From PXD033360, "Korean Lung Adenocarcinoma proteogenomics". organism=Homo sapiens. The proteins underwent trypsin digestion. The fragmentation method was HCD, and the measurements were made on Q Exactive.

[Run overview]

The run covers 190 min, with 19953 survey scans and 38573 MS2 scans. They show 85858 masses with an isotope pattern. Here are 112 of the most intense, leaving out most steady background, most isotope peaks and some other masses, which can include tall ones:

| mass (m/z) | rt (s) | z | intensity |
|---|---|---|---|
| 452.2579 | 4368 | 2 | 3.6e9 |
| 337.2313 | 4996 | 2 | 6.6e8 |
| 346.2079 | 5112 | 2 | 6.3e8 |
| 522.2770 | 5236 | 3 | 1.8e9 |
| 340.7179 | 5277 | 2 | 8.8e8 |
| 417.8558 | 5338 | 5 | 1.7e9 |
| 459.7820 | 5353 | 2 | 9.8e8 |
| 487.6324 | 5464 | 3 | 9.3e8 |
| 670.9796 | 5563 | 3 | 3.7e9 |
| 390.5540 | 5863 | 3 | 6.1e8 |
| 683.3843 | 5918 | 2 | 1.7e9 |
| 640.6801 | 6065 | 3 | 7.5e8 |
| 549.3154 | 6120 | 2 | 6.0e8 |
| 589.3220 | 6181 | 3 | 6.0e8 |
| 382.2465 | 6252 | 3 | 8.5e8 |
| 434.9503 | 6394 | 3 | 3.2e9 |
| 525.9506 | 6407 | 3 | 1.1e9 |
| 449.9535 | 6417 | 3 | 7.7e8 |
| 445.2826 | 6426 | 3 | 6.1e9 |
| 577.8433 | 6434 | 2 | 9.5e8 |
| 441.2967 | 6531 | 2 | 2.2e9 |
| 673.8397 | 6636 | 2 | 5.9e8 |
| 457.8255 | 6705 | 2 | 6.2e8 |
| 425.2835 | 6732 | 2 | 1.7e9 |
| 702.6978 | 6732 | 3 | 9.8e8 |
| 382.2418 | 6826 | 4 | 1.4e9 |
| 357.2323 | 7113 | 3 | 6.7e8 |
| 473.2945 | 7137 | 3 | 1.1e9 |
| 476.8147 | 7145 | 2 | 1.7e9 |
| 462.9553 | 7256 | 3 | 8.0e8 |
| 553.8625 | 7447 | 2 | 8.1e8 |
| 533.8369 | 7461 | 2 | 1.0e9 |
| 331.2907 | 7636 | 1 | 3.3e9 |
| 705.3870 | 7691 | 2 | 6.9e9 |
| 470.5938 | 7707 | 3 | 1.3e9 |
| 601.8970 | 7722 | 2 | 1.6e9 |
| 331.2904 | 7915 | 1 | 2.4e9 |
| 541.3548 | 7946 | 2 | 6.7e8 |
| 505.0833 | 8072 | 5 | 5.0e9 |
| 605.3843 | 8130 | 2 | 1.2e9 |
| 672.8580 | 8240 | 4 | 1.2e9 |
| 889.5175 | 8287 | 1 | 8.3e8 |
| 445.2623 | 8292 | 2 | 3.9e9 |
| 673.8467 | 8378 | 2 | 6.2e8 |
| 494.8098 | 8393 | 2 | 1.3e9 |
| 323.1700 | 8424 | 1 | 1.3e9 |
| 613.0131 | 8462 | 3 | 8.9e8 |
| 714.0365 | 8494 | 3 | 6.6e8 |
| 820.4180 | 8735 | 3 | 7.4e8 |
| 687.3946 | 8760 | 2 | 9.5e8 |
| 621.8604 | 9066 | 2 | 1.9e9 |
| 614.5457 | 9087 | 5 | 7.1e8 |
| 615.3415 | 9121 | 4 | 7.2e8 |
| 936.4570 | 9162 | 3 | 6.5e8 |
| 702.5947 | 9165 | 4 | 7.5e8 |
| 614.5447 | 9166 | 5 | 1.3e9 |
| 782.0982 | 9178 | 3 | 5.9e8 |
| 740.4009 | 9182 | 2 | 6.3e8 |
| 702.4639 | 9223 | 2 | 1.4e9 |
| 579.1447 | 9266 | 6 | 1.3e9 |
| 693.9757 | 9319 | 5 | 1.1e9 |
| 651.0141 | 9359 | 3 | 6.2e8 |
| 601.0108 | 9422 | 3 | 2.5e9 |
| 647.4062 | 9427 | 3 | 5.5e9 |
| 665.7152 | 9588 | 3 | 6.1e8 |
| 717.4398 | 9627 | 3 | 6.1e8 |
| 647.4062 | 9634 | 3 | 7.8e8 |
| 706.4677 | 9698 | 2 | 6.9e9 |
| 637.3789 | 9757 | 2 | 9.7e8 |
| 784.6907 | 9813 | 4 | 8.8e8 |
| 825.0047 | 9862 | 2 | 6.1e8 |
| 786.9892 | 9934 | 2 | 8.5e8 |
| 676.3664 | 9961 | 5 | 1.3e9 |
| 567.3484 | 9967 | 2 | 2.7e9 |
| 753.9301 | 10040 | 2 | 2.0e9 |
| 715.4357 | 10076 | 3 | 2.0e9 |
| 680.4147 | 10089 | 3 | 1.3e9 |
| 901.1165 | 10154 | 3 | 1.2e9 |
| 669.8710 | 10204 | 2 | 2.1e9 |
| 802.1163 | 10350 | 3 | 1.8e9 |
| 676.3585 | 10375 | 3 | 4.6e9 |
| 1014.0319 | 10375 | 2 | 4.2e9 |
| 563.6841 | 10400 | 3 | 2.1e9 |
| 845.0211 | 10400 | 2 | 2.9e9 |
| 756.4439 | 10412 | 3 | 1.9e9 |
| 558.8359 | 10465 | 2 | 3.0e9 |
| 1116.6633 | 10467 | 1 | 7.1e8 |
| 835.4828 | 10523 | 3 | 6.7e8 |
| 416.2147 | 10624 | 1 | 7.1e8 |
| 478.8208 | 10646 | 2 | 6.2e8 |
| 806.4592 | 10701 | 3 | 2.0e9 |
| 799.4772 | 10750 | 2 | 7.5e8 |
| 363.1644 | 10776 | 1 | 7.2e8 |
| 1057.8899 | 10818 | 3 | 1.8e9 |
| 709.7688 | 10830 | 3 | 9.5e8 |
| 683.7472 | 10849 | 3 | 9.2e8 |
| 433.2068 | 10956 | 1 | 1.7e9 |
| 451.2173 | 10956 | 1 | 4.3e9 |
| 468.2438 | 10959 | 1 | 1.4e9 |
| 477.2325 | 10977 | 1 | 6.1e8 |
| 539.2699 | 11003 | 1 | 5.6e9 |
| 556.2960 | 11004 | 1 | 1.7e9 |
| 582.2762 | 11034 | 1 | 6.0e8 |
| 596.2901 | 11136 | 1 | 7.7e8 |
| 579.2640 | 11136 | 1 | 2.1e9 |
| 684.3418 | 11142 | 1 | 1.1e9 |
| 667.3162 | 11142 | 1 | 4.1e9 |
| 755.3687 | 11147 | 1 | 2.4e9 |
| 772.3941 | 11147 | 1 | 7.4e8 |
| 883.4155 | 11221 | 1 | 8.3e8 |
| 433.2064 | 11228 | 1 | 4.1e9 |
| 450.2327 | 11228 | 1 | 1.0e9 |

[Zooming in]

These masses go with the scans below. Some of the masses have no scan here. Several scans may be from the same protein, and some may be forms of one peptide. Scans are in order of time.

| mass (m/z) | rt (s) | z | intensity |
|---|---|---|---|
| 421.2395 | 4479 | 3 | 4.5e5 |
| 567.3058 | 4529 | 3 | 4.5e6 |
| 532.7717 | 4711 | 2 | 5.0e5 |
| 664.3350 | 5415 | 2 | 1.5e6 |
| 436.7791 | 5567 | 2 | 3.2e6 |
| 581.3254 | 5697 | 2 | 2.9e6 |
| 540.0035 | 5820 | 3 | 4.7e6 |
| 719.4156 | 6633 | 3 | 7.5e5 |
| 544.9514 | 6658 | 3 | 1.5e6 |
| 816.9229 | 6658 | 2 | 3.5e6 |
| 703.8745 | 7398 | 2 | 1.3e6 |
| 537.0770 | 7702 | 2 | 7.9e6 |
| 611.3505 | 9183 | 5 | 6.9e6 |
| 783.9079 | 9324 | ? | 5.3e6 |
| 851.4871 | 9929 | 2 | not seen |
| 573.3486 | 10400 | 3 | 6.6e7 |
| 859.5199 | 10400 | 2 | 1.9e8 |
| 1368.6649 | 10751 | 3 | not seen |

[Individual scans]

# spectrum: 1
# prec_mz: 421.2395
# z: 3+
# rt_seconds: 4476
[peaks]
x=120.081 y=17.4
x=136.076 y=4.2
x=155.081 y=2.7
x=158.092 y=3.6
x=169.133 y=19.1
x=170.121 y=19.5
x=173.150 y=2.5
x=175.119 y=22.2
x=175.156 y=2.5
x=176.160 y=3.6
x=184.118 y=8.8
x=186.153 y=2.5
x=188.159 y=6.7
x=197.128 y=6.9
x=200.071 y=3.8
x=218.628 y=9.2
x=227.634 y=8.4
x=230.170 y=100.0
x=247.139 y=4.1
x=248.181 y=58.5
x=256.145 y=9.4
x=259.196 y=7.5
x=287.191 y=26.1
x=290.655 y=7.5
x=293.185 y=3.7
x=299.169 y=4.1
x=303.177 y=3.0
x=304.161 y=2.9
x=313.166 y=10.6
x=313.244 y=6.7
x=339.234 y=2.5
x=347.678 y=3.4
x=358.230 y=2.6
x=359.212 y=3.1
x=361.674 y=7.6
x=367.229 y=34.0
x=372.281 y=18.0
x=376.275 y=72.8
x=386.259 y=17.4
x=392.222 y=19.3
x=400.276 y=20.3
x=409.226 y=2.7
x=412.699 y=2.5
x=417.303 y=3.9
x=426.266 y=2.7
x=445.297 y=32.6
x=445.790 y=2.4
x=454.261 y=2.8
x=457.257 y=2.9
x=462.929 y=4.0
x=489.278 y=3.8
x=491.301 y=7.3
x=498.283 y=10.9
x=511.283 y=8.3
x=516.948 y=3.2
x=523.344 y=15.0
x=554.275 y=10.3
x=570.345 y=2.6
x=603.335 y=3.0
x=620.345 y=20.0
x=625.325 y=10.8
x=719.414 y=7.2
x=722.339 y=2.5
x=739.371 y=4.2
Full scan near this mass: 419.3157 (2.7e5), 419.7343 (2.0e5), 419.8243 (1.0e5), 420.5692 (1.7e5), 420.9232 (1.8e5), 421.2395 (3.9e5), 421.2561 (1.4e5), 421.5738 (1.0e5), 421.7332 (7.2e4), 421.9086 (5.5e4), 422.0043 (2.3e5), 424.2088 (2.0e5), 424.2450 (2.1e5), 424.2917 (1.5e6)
Annotation:
* 230.170 = tag ion
* 376.275 = y1+
* 367.229 = b1+
* 120.081 = imm(F)
* 523.344 = y2+
* 625.325 = b4+
* 313.166 = b4++
* 256.145 = b3++
* 218.628 = b2-H2O++
* 184.118 = b1++
* 227.634 = b2++
* 511.283 = b3+
* 361.674 = b5-NH3++
* 739.371 = b5+
* 247.139 = b3-H2O++
* 304.161 = b4-H2O++
* 454.261 = b2+
* 426.266 = a2+
* 339.234 = a1+
* 722.339 = b5-NH3+
Match: (+229.16)-HSGNNFK(+229.16), near certain

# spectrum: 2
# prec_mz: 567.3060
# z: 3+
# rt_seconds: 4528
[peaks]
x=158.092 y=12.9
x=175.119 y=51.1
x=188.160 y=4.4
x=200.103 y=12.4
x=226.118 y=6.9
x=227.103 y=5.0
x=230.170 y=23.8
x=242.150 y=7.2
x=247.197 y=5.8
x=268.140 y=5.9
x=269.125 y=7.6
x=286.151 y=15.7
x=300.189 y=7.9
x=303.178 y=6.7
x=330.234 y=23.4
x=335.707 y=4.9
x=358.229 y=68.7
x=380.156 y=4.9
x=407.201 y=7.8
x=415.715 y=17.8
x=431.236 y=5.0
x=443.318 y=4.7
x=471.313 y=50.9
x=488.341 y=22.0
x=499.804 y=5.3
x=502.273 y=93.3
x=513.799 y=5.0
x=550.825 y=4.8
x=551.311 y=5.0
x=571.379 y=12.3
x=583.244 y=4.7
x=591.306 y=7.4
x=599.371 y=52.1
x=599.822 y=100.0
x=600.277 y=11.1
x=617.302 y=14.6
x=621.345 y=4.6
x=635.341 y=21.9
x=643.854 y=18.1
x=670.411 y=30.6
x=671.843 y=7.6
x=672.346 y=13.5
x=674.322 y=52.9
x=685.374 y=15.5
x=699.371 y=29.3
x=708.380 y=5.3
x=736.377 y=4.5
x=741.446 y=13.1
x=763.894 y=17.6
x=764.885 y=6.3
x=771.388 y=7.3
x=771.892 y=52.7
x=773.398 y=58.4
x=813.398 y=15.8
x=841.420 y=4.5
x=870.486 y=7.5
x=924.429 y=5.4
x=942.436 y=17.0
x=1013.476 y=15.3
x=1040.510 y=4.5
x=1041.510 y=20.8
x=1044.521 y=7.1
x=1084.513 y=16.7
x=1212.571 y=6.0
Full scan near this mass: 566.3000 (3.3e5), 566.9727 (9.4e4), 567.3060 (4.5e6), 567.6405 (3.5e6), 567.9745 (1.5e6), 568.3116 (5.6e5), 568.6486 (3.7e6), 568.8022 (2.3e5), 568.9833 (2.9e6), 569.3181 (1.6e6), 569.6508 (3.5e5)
Annotation:
* 599.822 = b9++
* 502.273 = y4+
* 358.229 = b1+
* 674.322 = y6+
* 599.371 = b3+
* 175.119 = y1+
* 471.313 = b2+
* 670.411 = b4+
* 699.371 = b11++
* 230.170 = tag ion
* 330.234 = a1+
* 635.341 = b10++
* 415.715 = y7++
* 942.436 = y8-NH3+
* 1084.513 = y10-NH3+
* 813.398 = y7-NH3+
* 286.151 = y2-NH3+
* 1013.476 = y9-NH3+
* 617.302 = y5+
* 741.446 = b5+
* 158.092 = y1-NH3+
* 200.103 = internal-QA
* 571.379 = a3+
* 600.277 = y5-NH3+
* 407.201 = y7-NH3++
* 671.843 = y12++
* 870.486 = b6+
* 591.306 = b9-NH3++
* 242.150 = internal-LQ
* 303.178 = y2+
* 1212.571 = y11-NH3+
* 431.236 = y3+
* 513.799 = b7++
* 443.318 = a2+
Match: (+229.16)-QLQAAERGDAQQR, near certain

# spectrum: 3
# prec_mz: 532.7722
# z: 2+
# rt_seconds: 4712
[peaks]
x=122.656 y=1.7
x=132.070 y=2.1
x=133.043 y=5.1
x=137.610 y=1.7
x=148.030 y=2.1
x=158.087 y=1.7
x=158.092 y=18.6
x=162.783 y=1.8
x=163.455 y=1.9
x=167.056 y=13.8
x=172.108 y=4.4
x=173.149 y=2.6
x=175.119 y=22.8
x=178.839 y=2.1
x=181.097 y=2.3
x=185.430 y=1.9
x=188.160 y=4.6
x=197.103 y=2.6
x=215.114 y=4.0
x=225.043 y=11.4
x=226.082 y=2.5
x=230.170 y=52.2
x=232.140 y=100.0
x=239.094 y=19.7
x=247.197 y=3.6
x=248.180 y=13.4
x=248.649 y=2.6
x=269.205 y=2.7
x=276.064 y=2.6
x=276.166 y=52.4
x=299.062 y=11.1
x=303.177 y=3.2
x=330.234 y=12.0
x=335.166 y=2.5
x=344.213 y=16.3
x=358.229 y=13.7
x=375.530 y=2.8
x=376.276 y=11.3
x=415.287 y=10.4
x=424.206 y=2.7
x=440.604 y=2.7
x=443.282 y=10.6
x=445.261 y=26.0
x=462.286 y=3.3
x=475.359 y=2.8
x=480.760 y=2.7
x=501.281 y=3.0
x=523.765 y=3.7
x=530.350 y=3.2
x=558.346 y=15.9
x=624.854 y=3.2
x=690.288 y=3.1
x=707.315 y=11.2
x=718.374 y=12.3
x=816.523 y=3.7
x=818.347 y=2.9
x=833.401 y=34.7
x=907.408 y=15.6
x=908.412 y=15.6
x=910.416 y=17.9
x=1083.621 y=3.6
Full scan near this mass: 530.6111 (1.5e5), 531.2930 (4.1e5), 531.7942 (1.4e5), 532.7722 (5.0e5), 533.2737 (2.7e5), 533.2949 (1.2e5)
Annotation:
* 232.140 = y2+
* 230.170 = tag ion
* 833.401 = b5+
* 445.261 = b2+
* 175.119 = y1+
* 158.092 = y1-NH3+
* 558.346 = b3+
* 358.229 = b1+
* 718.374 = b4+
* 330.234 = a1+
* 707.315 = y6+
* 133.043 = imm(C(cam))
* 215.114 = y2-NH3+
* 523.765 = precursor-H2O++
* 530.350 = a3+
* 690.288 = y6-NH3+
* 276.064 = internal-C(+57.02)D
Match: (+229.16)-QSLC(+57.02)DGR, very likely

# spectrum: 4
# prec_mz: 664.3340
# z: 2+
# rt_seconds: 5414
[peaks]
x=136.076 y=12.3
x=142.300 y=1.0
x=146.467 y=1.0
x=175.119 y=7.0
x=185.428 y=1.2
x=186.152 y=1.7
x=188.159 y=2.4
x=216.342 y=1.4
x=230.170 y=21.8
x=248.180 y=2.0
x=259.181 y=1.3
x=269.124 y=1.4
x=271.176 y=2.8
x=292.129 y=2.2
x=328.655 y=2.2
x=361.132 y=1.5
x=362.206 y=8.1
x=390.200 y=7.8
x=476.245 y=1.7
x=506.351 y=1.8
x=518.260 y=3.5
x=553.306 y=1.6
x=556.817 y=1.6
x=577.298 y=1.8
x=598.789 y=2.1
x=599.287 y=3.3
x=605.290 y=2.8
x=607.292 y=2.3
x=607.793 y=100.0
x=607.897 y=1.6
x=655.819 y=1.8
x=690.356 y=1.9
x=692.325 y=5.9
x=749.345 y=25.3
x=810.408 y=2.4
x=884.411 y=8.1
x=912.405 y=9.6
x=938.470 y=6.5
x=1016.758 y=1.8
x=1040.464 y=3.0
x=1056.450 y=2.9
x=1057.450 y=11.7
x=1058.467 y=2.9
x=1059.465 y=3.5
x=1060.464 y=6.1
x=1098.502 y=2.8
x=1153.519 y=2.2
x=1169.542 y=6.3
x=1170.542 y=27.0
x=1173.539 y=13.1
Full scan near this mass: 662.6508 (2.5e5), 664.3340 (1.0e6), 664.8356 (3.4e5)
Annotation:
* 749.345 = b5+
* 230.170 = tag ion
* 136.076 = imm(Y)
* 912.405 = b6+
* 362.206 = a1+
* 884.411 = a6+
* 390.200 = b1+
* 938.470 = y8+
* 692.325 = b4+
* 518.260 = b2+
* 1040.464 = b7+
* 271.176 = y2-NH3+
* 605.290 = b3+
* 810.408 = y7+
* 598.789 = b8++
* 577.298 = a3+
* 655.819 = precursor-NH3++
Match: (+229.16)-C(+57.02)QSSGYQRI, near certain

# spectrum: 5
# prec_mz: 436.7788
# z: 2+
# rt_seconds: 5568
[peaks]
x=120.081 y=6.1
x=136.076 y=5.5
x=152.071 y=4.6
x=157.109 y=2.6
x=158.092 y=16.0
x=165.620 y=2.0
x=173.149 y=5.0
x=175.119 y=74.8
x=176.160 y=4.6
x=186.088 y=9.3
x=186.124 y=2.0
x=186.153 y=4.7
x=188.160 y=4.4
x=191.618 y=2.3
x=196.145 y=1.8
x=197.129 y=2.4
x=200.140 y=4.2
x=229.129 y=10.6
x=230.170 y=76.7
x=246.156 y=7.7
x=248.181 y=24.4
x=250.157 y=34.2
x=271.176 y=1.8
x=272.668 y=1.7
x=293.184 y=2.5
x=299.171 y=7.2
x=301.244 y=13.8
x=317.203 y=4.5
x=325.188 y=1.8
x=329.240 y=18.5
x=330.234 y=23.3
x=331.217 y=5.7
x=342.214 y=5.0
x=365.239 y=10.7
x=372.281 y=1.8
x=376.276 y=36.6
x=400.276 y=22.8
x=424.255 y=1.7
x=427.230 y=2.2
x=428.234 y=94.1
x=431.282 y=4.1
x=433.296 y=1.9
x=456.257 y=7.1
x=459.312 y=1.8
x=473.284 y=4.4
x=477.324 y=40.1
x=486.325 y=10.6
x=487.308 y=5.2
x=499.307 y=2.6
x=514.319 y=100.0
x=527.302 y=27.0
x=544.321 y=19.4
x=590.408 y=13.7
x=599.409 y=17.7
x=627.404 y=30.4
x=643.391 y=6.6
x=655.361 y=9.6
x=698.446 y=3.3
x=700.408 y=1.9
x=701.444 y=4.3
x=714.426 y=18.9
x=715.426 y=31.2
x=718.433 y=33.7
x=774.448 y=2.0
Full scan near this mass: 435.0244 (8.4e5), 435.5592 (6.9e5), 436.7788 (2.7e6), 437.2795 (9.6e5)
Annotation:
* 514.319 = b4+
* 230.170 = tag ion
* 175.119 = y1+
* 627.404 = b5+
* 527.302 = y6-NH3+
* 544.321 = y6+
* 329.240 = b1+
* 599.409 = a5+
* 158.092 = y1-NH3+
* 301.244 = a1+
* 229.129 = y2-NH3+
* 486.325 = a4+
* 186.088 = internal-GGA
* 246.156 = y2+
* 299.171 = internal-GGAL
* 342.214 = y3-NH3+
* 698.446 = b6+
* 157.109 = y1-H2O+
* 272.668 = y6++
Match: (+229.16)-VGGALAR, very likely

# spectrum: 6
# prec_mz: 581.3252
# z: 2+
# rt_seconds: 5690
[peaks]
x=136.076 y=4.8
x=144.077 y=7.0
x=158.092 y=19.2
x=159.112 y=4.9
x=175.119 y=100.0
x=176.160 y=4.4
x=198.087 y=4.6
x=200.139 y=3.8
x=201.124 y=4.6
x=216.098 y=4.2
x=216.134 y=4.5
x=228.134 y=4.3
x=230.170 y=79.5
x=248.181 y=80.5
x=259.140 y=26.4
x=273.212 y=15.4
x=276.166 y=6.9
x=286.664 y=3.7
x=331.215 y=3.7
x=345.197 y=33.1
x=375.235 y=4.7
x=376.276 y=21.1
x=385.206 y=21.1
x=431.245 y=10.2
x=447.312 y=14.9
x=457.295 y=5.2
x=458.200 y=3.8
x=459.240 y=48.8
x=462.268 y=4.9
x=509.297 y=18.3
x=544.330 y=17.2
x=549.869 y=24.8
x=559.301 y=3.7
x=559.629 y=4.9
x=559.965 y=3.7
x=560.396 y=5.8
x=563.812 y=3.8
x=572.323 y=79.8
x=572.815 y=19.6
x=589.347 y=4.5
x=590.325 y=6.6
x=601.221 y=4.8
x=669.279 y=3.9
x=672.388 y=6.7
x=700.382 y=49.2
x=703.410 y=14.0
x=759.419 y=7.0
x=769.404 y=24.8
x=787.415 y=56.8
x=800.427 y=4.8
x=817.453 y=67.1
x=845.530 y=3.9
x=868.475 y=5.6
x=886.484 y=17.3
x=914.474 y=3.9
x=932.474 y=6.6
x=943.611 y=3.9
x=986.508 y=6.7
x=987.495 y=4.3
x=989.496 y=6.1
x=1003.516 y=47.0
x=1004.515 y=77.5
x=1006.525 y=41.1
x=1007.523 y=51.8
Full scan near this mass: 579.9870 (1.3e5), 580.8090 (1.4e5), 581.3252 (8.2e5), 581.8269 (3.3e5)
Annotation:
* 175.119 = y1+
* 572.323 = b3+
* 230.170 = tag ion
* 817.453 = y7+
* 787.415 = b5+
* 700.382 = b4+
* 459.240 = b2+
* 345.197 = b1+
* 259.140 = y2-NH3+
* 769.404 = b5-H2O+
* 572.815 = precursor-NH3++
* 158.092 = y1-NH3+
* 886.484 = b6+
* 544.330 = a3+
* 703.410 = y6+
* 431.245 = a2+
* 759.419 = a5+
* 276.166 = y2+
* 672.388 = a4+
* 590.325 = y5+
* 868.475 = b6-H2O+
* 462.268 = y4+
* 800.427 = y7-NH3+
* 375.235 = y3+
* 201.124 = internal-VT
* 198.087 = internal-QS-H2O
* 228.134 = internal-NL
* 216.098 = internal-QS
* 200.139 = internal-NL-CO
* 286.664 = y5-H2O++
Match: (+229.16)-DNLQSVTR, near certain

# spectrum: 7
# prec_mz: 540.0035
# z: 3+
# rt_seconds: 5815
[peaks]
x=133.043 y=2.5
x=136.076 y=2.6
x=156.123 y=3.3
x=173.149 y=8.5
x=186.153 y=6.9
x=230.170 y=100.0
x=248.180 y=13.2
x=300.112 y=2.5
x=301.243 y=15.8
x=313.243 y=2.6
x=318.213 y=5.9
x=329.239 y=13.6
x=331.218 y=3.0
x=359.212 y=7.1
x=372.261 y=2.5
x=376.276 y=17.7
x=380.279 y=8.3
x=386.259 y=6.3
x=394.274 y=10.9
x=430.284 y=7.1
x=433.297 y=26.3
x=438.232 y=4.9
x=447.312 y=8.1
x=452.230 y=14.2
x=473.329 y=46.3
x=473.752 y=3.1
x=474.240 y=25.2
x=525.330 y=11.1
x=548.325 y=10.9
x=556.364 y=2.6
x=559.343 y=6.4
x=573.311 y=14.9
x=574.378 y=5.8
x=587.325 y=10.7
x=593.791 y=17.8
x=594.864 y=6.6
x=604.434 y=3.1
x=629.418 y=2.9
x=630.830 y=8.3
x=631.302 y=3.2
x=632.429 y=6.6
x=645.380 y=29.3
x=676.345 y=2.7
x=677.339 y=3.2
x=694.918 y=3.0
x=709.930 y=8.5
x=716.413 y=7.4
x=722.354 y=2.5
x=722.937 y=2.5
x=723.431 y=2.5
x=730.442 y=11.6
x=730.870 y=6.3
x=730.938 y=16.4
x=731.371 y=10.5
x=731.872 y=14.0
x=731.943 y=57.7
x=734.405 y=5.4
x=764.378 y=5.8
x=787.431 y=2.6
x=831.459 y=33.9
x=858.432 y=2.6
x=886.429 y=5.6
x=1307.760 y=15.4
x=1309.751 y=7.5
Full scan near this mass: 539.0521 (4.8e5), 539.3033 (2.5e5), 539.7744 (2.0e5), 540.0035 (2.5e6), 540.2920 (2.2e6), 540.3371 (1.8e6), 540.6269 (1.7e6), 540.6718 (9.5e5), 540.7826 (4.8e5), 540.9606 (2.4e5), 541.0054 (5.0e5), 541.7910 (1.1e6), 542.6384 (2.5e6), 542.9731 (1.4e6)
Annotation:
* 230.170 = tag ion
* 473.329 = y2+
* 831.459 = y5+
* 645.380 = y7++
* 376.276 = y1+
* 301.243 = a1+
* 329.239 = b1+
* 394.274 = b3++
* 430.284 = b2+
* 594.864 = y6++
* 574.378 = y3+
* 734.405 = y4+
* 556.364 = y3-H2O+
* 133.043 = imm(C(cam))
Match: (+229.16)-VTK(+229.16)PC(+57.02)TPK(+229.16), near certain

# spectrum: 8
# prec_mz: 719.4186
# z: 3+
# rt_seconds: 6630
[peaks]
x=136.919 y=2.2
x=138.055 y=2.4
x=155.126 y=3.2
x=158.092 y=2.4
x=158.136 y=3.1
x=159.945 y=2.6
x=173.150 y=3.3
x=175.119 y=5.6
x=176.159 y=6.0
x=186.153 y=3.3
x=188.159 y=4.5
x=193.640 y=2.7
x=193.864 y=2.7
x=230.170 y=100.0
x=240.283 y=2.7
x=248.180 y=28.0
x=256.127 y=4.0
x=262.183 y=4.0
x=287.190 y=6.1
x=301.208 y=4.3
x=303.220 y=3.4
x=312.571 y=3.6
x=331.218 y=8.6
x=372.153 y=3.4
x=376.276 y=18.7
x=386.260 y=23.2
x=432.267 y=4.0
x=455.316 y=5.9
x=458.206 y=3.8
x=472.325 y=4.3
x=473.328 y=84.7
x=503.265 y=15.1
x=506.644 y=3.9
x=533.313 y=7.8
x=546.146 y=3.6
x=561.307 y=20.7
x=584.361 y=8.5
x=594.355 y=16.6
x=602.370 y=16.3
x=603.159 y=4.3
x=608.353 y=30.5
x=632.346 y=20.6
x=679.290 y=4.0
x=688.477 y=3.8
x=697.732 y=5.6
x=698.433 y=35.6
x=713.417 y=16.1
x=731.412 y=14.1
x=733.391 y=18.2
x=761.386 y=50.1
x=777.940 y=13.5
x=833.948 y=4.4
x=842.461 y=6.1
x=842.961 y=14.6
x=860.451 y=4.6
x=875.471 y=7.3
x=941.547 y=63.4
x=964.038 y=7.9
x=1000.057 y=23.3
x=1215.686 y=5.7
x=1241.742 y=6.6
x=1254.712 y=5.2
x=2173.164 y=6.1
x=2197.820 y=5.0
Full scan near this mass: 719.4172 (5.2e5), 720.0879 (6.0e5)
Annotation:
* 230.170 = tag ion
* 473.328 = y2+
* 941.547 = y6+
* 761.386 = b5+
* 698.433 = y8++
* 608.353 = b7++
* 561.307 = b3+
* 632.346 = b4+
* 376.276 = y1+
* 733.391 = a5+
* 602.370 = y3+
* 713.417 = b9++
* 731.412 = y4+
* 777.940 = b10++
* 331.218 = b1+
* 584.361 = y3-H2O+
* 533.313 = a3+
* 842.461 = b11++
* 455.316 = y2-H2O+
* 1215.686 = b7+
* 833.948 = b11-NH3++
* 432.267 = b2+
* 303.220 = a1+
Match: (+229.16)-TTEAEPK(+229.16)PLEEPK(+229.16), near certain

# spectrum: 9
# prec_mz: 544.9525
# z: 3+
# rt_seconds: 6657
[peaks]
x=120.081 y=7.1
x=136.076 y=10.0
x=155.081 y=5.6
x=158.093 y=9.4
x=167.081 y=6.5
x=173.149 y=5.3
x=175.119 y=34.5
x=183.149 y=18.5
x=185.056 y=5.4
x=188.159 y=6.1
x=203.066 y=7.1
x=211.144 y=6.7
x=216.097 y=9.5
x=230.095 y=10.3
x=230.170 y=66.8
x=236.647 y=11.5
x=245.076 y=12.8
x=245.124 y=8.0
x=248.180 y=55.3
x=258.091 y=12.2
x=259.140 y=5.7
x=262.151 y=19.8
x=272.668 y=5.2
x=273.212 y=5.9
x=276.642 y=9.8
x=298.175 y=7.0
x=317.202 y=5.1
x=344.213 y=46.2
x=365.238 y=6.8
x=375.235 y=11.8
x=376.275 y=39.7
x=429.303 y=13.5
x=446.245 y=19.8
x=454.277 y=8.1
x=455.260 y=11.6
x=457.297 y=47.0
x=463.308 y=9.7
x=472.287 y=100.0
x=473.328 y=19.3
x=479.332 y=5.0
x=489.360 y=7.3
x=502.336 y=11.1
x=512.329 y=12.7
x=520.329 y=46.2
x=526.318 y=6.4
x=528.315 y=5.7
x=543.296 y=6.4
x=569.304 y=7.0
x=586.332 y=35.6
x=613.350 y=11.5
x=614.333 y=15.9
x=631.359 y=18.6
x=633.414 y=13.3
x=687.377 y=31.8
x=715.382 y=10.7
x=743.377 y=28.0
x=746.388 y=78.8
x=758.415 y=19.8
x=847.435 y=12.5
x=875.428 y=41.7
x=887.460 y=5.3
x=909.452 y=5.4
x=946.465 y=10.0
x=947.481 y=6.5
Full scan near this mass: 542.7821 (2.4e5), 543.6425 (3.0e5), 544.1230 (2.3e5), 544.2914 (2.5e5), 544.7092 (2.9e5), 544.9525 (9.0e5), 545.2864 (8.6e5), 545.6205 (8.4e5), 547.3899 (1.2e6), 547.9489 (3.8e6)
Annotation:
* 472.287 = y4+
* 746.388 = b5+
* 230.170 = tag ion
* 457.297 = b2+
* 344.213 = b1+
* 875.428 = b6+
* 586.332 = y5+
* 175.119 = y1+
* 687.377 = y6+
* 758.415 = y7+
* 262.151 = y2+
* 631.359 = b4+
* 183.149 = internal-PI-CO
* 614.333 = b4-NH3+
* 429.303 = a2+
* 245.076 = internal-DE
* 847.435 = a6+
* 375.235 = y3+
* 455.260 = y4-NH3+
* 613.350 = b4-H2O+
* 236.647 = y4++
* 946.465 = b7+
* 216.097 = internal-TN
* 158.093 = y1-NH3+
* 454.277 = y4-H2O+
* 245.124 = y2-NH3+
* 203.066 = internal-SD
* 298.175 = internal-PIS
* 569.304 = y5-NH3+
* 211.144 = internal-PI
* 526.318 = b3-H2O+
* 185.056 = internal-SD-H2O
* 887.460 = y8+
Match: (+229.16)-NLSSDEATNPISR, near certain

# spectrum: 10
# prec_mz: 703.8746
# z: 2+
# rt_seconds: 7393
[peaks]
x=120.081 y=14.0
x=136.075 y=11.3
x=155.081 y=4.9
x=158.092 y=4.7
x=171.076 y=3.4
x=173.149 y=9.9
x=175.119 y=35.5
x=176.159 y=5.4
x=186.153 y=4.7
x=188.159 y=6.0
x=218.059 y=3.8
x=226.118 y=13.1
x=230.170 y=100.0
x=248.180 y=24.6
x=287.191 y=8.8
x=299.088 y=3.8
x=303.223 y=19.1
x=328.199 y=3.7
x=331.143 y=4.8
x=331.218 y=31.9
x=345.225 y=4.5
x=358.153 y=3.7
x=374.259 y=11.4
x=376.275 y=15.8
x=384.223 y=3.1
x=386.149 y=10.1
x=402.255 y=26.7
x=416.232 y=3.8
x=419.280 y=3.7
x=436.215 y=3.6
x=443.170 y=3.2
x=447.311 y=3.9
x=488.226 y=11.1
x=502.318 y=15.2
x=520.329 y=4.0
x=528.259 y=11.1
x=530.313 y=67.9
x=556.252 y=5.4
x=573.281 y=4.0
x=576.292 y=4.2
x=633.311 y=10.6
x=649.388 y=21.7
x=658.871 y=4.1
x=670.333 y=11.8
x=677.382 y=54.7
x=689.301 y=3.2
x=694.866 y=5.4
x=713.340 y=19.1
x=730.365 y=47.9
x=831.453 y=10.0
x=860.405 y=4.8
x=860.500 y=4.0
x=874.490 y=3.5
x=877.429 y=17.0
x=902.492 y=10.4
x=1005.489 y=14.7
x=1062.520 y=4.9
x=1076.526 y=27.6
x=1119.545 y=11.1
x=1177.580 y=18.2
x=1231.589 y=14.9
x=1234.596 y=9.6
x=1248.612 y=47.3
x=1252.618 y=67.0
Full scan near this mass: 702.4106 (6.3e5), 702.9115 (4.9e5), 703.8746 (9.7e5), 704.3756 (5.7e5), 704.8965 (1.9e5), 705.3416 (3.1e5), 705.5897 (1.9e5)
Annotation:
* 230.170 = tag ion
* 530.313 = b3+
* 677.382 = b4+
* 730.365 = y7+
* 175.119 = y1+
* 331.218 = b1+
* 1076.526 = y10+
* 402.255 = b2+
* 649.388 = a4+
* 303.223 = a1+
* 713.340 = y7-NH3+
* 877.429 = y8+
* 502.318 = a3+
* 1005.489 = y9+
* 120.081 = imm(F)
* 226.118 = internal-PGA
* 374.259 = a2+
* 1119.545 = b9+
* 488.226 = y4-NH3+
* 633.311 = y6+
* 902.492 = b7+
* 386.149 = internal-PGAC(+57.02)
* 831.453 = b6+
* 694.866 = precursor-H2O++
* 556.252 = internal-PGAC(+57.02)GL
* 1062.520 = b8+
* 155.081 = internal-PG
* 331.143 = internal-C(+57.02)GL
* 860.405 = y8-NH3+
* 158.092 = y1-NH3+
* 345.225 = y3+
* 576.292 = y5+
* 218.059 = internal-C(+57.02)G
* 328.199 = y3-NH3+
* 443.170 = internal-PGAC(+57.02)G
Match: (+229.16)-TAQFPGAC(+57.02)GLR, near certain

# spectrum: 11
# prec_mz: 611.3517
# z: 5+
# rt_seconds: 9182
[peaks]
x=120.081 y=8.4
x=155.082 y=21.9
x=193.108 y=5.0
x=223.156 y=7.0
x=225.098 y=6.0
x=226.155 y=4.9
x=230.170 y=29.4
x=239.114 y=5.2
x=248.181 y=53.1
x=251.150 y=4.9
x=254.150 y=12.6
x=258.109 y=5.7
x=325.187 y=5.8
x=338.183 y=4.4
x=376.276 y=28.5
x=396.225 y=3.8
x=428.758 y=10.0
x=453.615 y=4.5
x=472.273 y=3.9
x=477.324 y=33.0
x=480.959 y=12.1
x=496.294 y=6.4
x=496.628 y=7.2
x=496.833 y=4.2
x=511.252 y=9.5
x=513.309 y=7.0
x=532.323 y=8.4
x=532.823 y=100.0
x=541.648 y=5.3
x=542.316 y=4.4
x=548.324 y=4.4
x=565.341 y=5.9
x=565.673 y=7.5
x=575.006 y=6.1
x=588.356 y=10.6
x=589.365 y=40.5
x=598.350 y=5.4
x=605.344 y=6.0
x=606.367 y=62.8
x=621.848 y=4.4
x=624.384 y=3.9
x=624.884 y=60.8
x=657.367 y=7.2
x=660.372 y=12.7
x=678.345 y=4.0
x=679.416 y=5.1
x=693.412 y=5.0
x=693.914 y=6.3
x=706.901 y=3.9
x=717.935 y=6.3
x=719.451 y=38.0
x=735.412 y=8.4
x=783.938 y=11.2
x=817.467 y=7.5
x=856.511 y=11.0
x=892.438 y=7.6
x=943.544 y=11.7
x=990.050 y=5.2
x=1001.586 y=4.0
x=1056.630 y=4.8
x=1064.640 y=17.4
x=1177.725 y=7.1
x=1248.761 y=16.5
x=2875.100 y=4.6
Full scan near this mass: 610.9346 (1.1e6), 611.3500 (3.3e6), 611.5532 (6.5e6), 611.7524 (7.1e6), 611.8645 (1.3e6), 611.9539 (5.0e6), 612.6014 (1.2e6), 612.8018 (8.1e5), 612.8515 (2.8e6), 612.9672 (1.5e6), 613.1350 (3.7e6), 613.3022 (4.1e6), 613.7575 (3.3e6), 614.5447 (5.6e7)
Annotation: no ion series assigned
Match: unknown

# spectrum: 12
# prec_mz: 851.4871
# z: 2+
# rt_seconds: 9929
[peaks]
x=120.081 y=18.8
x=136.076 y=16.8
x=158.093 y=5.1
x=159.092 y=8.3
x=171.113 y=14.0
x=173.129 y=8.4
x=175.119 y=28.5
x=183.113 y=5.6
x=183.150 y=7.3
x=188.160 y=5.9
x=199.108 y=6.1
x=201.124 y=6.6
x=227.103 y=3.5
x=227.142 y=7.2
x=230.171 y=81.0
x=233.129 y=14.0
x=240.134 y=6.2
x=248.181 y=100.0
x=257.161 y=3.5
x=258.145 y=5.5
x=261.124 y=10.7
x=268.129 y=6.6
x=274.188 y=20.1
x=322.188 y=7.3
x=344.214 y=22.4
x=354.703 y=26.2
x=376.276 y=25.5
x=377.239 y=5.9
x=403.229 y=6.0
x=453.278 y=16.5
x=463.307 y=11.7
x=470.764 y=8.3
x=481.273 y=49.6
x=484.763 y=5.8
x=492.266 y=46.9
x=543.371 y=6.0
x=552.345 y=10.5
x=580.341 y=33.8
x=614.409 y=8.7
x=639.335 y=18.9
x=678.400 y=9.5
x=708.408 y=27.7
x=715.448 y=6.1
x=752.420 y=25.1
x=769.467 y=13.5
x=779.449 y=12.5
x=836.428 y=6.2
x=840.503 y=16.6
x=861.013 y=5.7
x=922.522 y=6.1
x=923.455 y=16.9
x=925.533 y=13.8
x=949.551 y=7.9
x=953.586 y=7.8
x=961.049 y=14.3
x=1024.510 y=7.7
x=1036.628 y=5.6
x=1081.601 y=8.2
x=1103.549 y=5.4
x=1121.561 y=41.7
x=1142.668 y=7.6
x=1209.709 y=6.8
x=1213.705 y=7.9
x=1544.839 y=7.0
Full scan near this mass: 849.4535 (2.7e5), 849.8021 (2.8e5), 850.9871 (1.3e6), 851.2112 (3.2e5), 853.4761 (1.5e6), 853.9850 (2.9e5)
Annotation:
* 230.171 = tag ion
* 492.266 = b2+
* 376.276 = y1+
* 752.420 = b4+
* 639.335 = b3+
* 120.081 = imm(F)
* 779.449 = y5+
* 463.307 = y2+
* 678.400 = y4+
* 949.551 = y7+
* 1209.709 = y9+
* 922.522 = b6+
* 377.239 = b1+
Match: (+229.16)-FDFLVATSQSK(+229.16) selected as M+1, near certain

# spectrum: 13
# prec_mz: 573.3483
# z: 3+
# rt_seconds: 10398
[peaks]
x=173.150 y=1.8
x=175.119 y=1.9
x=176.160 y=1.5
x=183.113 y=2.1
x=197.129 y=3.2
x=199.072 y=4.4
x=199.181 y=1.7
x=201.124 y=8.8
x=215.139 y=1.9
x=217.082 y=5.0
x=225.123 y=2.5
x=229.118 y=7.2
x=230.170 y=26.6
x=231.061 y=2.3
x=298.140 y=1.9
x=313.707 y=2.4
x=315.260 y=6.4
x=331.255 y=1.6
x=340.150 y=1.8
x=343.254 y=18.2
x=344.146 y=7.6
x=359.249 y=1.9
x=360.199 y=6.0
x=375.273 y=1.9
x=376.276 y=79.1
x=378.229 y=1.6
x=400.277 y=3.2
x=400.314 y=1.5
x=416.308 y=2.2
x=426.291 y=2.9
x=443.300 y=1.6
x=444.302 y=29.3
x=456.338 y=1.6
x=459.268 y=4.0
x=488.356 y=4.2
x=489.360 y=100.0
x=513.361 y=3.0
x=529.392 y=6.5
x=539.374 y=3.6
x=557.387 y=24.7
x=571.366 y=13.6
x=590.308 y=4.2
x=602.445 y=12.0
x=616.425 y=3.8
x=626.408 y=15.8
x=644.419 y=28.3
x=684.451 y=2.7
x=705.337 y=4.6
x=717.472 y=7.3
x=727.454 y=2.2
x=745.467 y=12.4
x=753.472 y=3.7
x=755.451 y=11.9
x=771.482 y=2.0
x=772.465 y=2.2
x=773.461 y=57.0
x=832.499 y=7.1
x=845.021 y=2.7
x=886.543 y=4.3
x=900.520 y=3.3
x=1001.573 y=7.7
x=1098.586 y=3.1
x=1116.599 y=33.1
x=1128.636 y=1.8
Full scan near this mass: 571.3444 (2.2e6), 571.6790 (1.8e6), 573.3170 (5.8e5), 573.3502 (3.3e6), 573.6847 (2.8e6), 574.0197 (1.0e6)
Annotation:
* 489.360 = y2+
* 376.276 = y1+
* 773.461 = b5+
* 1116.599 = b8+
* 444.302 = b2+
* 644.419 = b4+
* 230.170 = tag ion
* 557.387 = b3+
* 343.254 = b1+
* 626.408 = b4-H2O+
* 745.467 = a5+
* 602.445 = y3+
* 755.451 = b5-H2O+
* 201.124 = internal-LS
* 1001.573 = b7+
* 344.146 = internal-LDD
* 717.472 = y4+
* 229.118 = internal-LD
* 832.499 = y5+
* 529.392 = a3+
* 315.260 = a1+
* 217.082 = internal-SE
* 199.072 = internal-SE-H2O
* 886.543 = b6+
* 459.268 = y10+++
* 616.425 = a4+
* 539.374 = b3-H2O+
* 197.129 = internal-TL-H2O
* 1098.586 = b8-H2O+
* 426.291 = b2-H2O+
* 231.061 = internal-DD
* 416.308 = a2+
* 183.113 = internal-LS-H2O
* 215.139 = internal-TL
* 359.249 = y1-NH3+
Match: (+229.16)-LTLSELDDIIK(+229.16), near certain

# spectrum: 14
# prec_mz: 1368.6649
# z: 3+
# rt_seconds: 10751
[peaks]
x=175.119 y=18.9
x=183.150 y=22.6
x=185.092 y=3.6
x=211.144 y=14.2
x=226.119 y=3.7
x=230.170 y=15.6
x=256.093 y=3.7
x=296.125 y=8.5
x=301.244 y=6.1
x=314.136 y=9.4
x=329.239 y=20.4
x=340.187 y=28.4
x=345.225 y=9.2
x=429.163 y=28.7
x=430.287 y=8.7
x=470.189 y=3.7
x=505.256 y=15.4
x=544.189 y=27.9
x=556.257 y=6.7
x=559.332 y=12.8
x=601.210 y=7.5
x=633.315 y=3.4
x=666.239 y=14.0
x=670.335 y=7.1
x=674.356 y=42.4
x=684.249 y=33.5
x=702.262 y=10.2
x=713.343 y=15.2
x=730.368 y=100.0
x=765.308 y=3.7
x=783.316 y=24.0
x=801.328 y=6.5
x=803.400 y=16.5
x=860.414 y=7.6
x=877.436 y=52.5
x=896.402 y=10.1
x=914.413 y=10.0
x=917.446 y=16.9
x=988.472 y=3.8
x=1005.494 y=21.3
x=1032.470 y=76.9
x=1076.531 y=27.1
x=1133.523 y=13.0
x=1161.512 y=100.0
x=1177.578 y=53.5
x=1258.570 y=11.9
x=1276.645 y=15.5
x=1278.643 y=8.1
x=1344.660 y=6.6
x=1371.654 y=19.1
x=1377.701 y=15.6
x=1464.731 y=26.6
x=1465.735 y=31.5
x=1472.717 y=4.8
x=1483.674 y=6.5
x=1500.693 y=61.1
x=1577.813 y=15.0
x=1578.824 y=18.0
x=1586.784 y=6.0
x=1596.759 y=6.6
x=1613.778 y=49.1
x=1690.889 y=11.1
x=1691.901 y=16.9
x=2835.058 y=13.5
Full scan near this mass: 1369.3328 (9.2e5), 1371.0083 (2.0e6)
Relative to scan 10, this peptide measures about 2697.24 Da heavier. Recurring here: that scan's y1+, y3+, y6+, y7+, y8+, y9+ and y10+.
Annotation:
* 1161.512 = b8+
* 730.368 = y7+
* 1032.470 = b7+
* 1500.693 = b11+
* 1177.578 = y11+
* 877.436 = y8+
* 1613.778 = b12+
* 674.356 = b4+
* 1465.735 = y14+ M+1
* 429.163 = internal-PSED
* 340.187 = internal-EPI
* 544.189 = internal-PSEDD
* 1076.531 = y10+
* 1464.731 = y14+
* 183.150 = internal-PI-CO
* 1005.494 = y9+
* 329.239 = b1+
* 1371.654 = b10+
* 175.119 = y1+
* 1578.824 = y15+ M+1
* 1691.901 = y16+ M+1
* 917.446 = b6+
* 803.400 = b5+
* 230.170 = tag ion
* 1377.701 = y13+
* 1276.645 = y12+
* 505.256 = y4+
* 713.343 = y7-NH3+
* 1577.813 = y15+
* 211.144 = internal-PI
* 1133.523 = a8+
* 559.332 = b3+
* 1258.570 = b9+
* 1690.889 = y16+
* 314.136 = internal-PSE
* 345.225 = y3+
* 430.287 = b2+
* 296.125 = internal-PSE-H2O
* 860.414 = y8-NH3+
* 601.210 = internal-PSEDDG
* 556.257 = internal-PGAC(+57.02)GL
* 1596.759 = b12-NH3+
* 1483.674 = b11-NH3+
* 301.244 = a1+
* 988.472 = y9-NH3+
* 226.119 = internal-PGA
* 185.092 = internal-PS
* 633.315 = y6+
Match: (+229.16)-VTEDENDEPIEIPSEDDGTVLLSTVTAQFPGAC(+57.02)GLR, near certain

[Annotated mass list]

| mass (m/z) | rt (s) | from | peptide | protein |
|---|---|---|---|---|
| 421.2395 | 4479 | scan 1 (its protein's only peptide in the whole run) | (+229.16)-HSGNNFK(+229.16) | ZFP64 (or a close relative) (rests on one peptide) |
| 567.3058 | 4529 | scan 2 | (+229.16)-QLQAAERGDAQQR | LAMA4 |
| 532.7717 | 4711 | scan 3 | (+229.16)-QSLC(+57.02)DGR | LAMA4 |
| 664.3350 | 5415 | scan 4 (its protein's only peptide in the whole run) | (+229.16)-C(+57.02)QSSGYQRI | LAMP3 (rests on one peptide) |
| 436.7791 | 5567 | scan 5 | (+229.16)-VGGALAR | LAMA4 |
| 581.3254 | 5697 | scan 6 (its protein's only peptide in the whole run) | (+229.16)-DNLQSVTR | RGS3 (rests on one peptide) |
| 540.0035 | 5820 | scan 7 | (+229.16)-VTK(+229.16)PC(+57.02)TPK(+229.16) | MDK |
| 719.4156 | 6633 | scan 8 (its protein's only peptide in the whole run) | (+229.16)-TTEAEPK(+229.16)PLEEPK(+229.16) | RBM15B (rests on one peptide) |
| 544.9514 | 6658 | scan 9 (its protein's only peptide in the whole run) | (+229.16)-NLSSDEATNPISR | NUFIP2 (rests on one peptide) |
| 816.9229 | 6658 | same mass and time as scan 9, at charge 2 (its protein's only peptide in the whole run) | (+229.16)-NLSSDEATNPISR | NUFIP2 (rests on one peptide) |
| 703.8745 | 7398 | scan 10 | (+229.16)-TAQFPGAC(+57.02)GLR | TARDBP |
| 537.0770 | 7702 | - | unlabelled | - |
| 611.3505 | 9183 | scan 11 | unlabelled | - |
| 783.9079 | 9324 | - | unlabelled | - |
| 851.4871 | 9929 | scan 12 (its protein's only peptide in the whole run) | (+229.16)-FDFLVATSQSK(+229.16) selected as M+1 | SYNRG (rests on one peptide) |
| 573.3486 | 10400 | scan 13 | (+229.16)-LTLSELDDIIK(+229.16) | LAMA4 |
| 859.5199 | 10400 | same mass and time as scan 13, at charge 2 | (+229.16)-LTLSELDDIIK(+229.16) | LAMA4 |
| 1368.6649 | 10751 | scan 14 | (+229.16)-VTEDENDEPIEIPSEDDGTVLLSTVTAQFPGAC(+57.02)GLR | TARDBP |

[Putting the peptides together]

- Scans 2, 3, 5 and 13: 4 peptides of Laminin subunit alpha-4 (LAMA4, Q16363). These scans cover residues 546-556, 698-704, 718-730 and 1724-1730 of its 1823 residues.
- Scans 10 and 14: 2 peptides of TAR DNA-binding protein 43 (TARDBP, Q13148). These scans cover residues 7-42 of its 414 residues.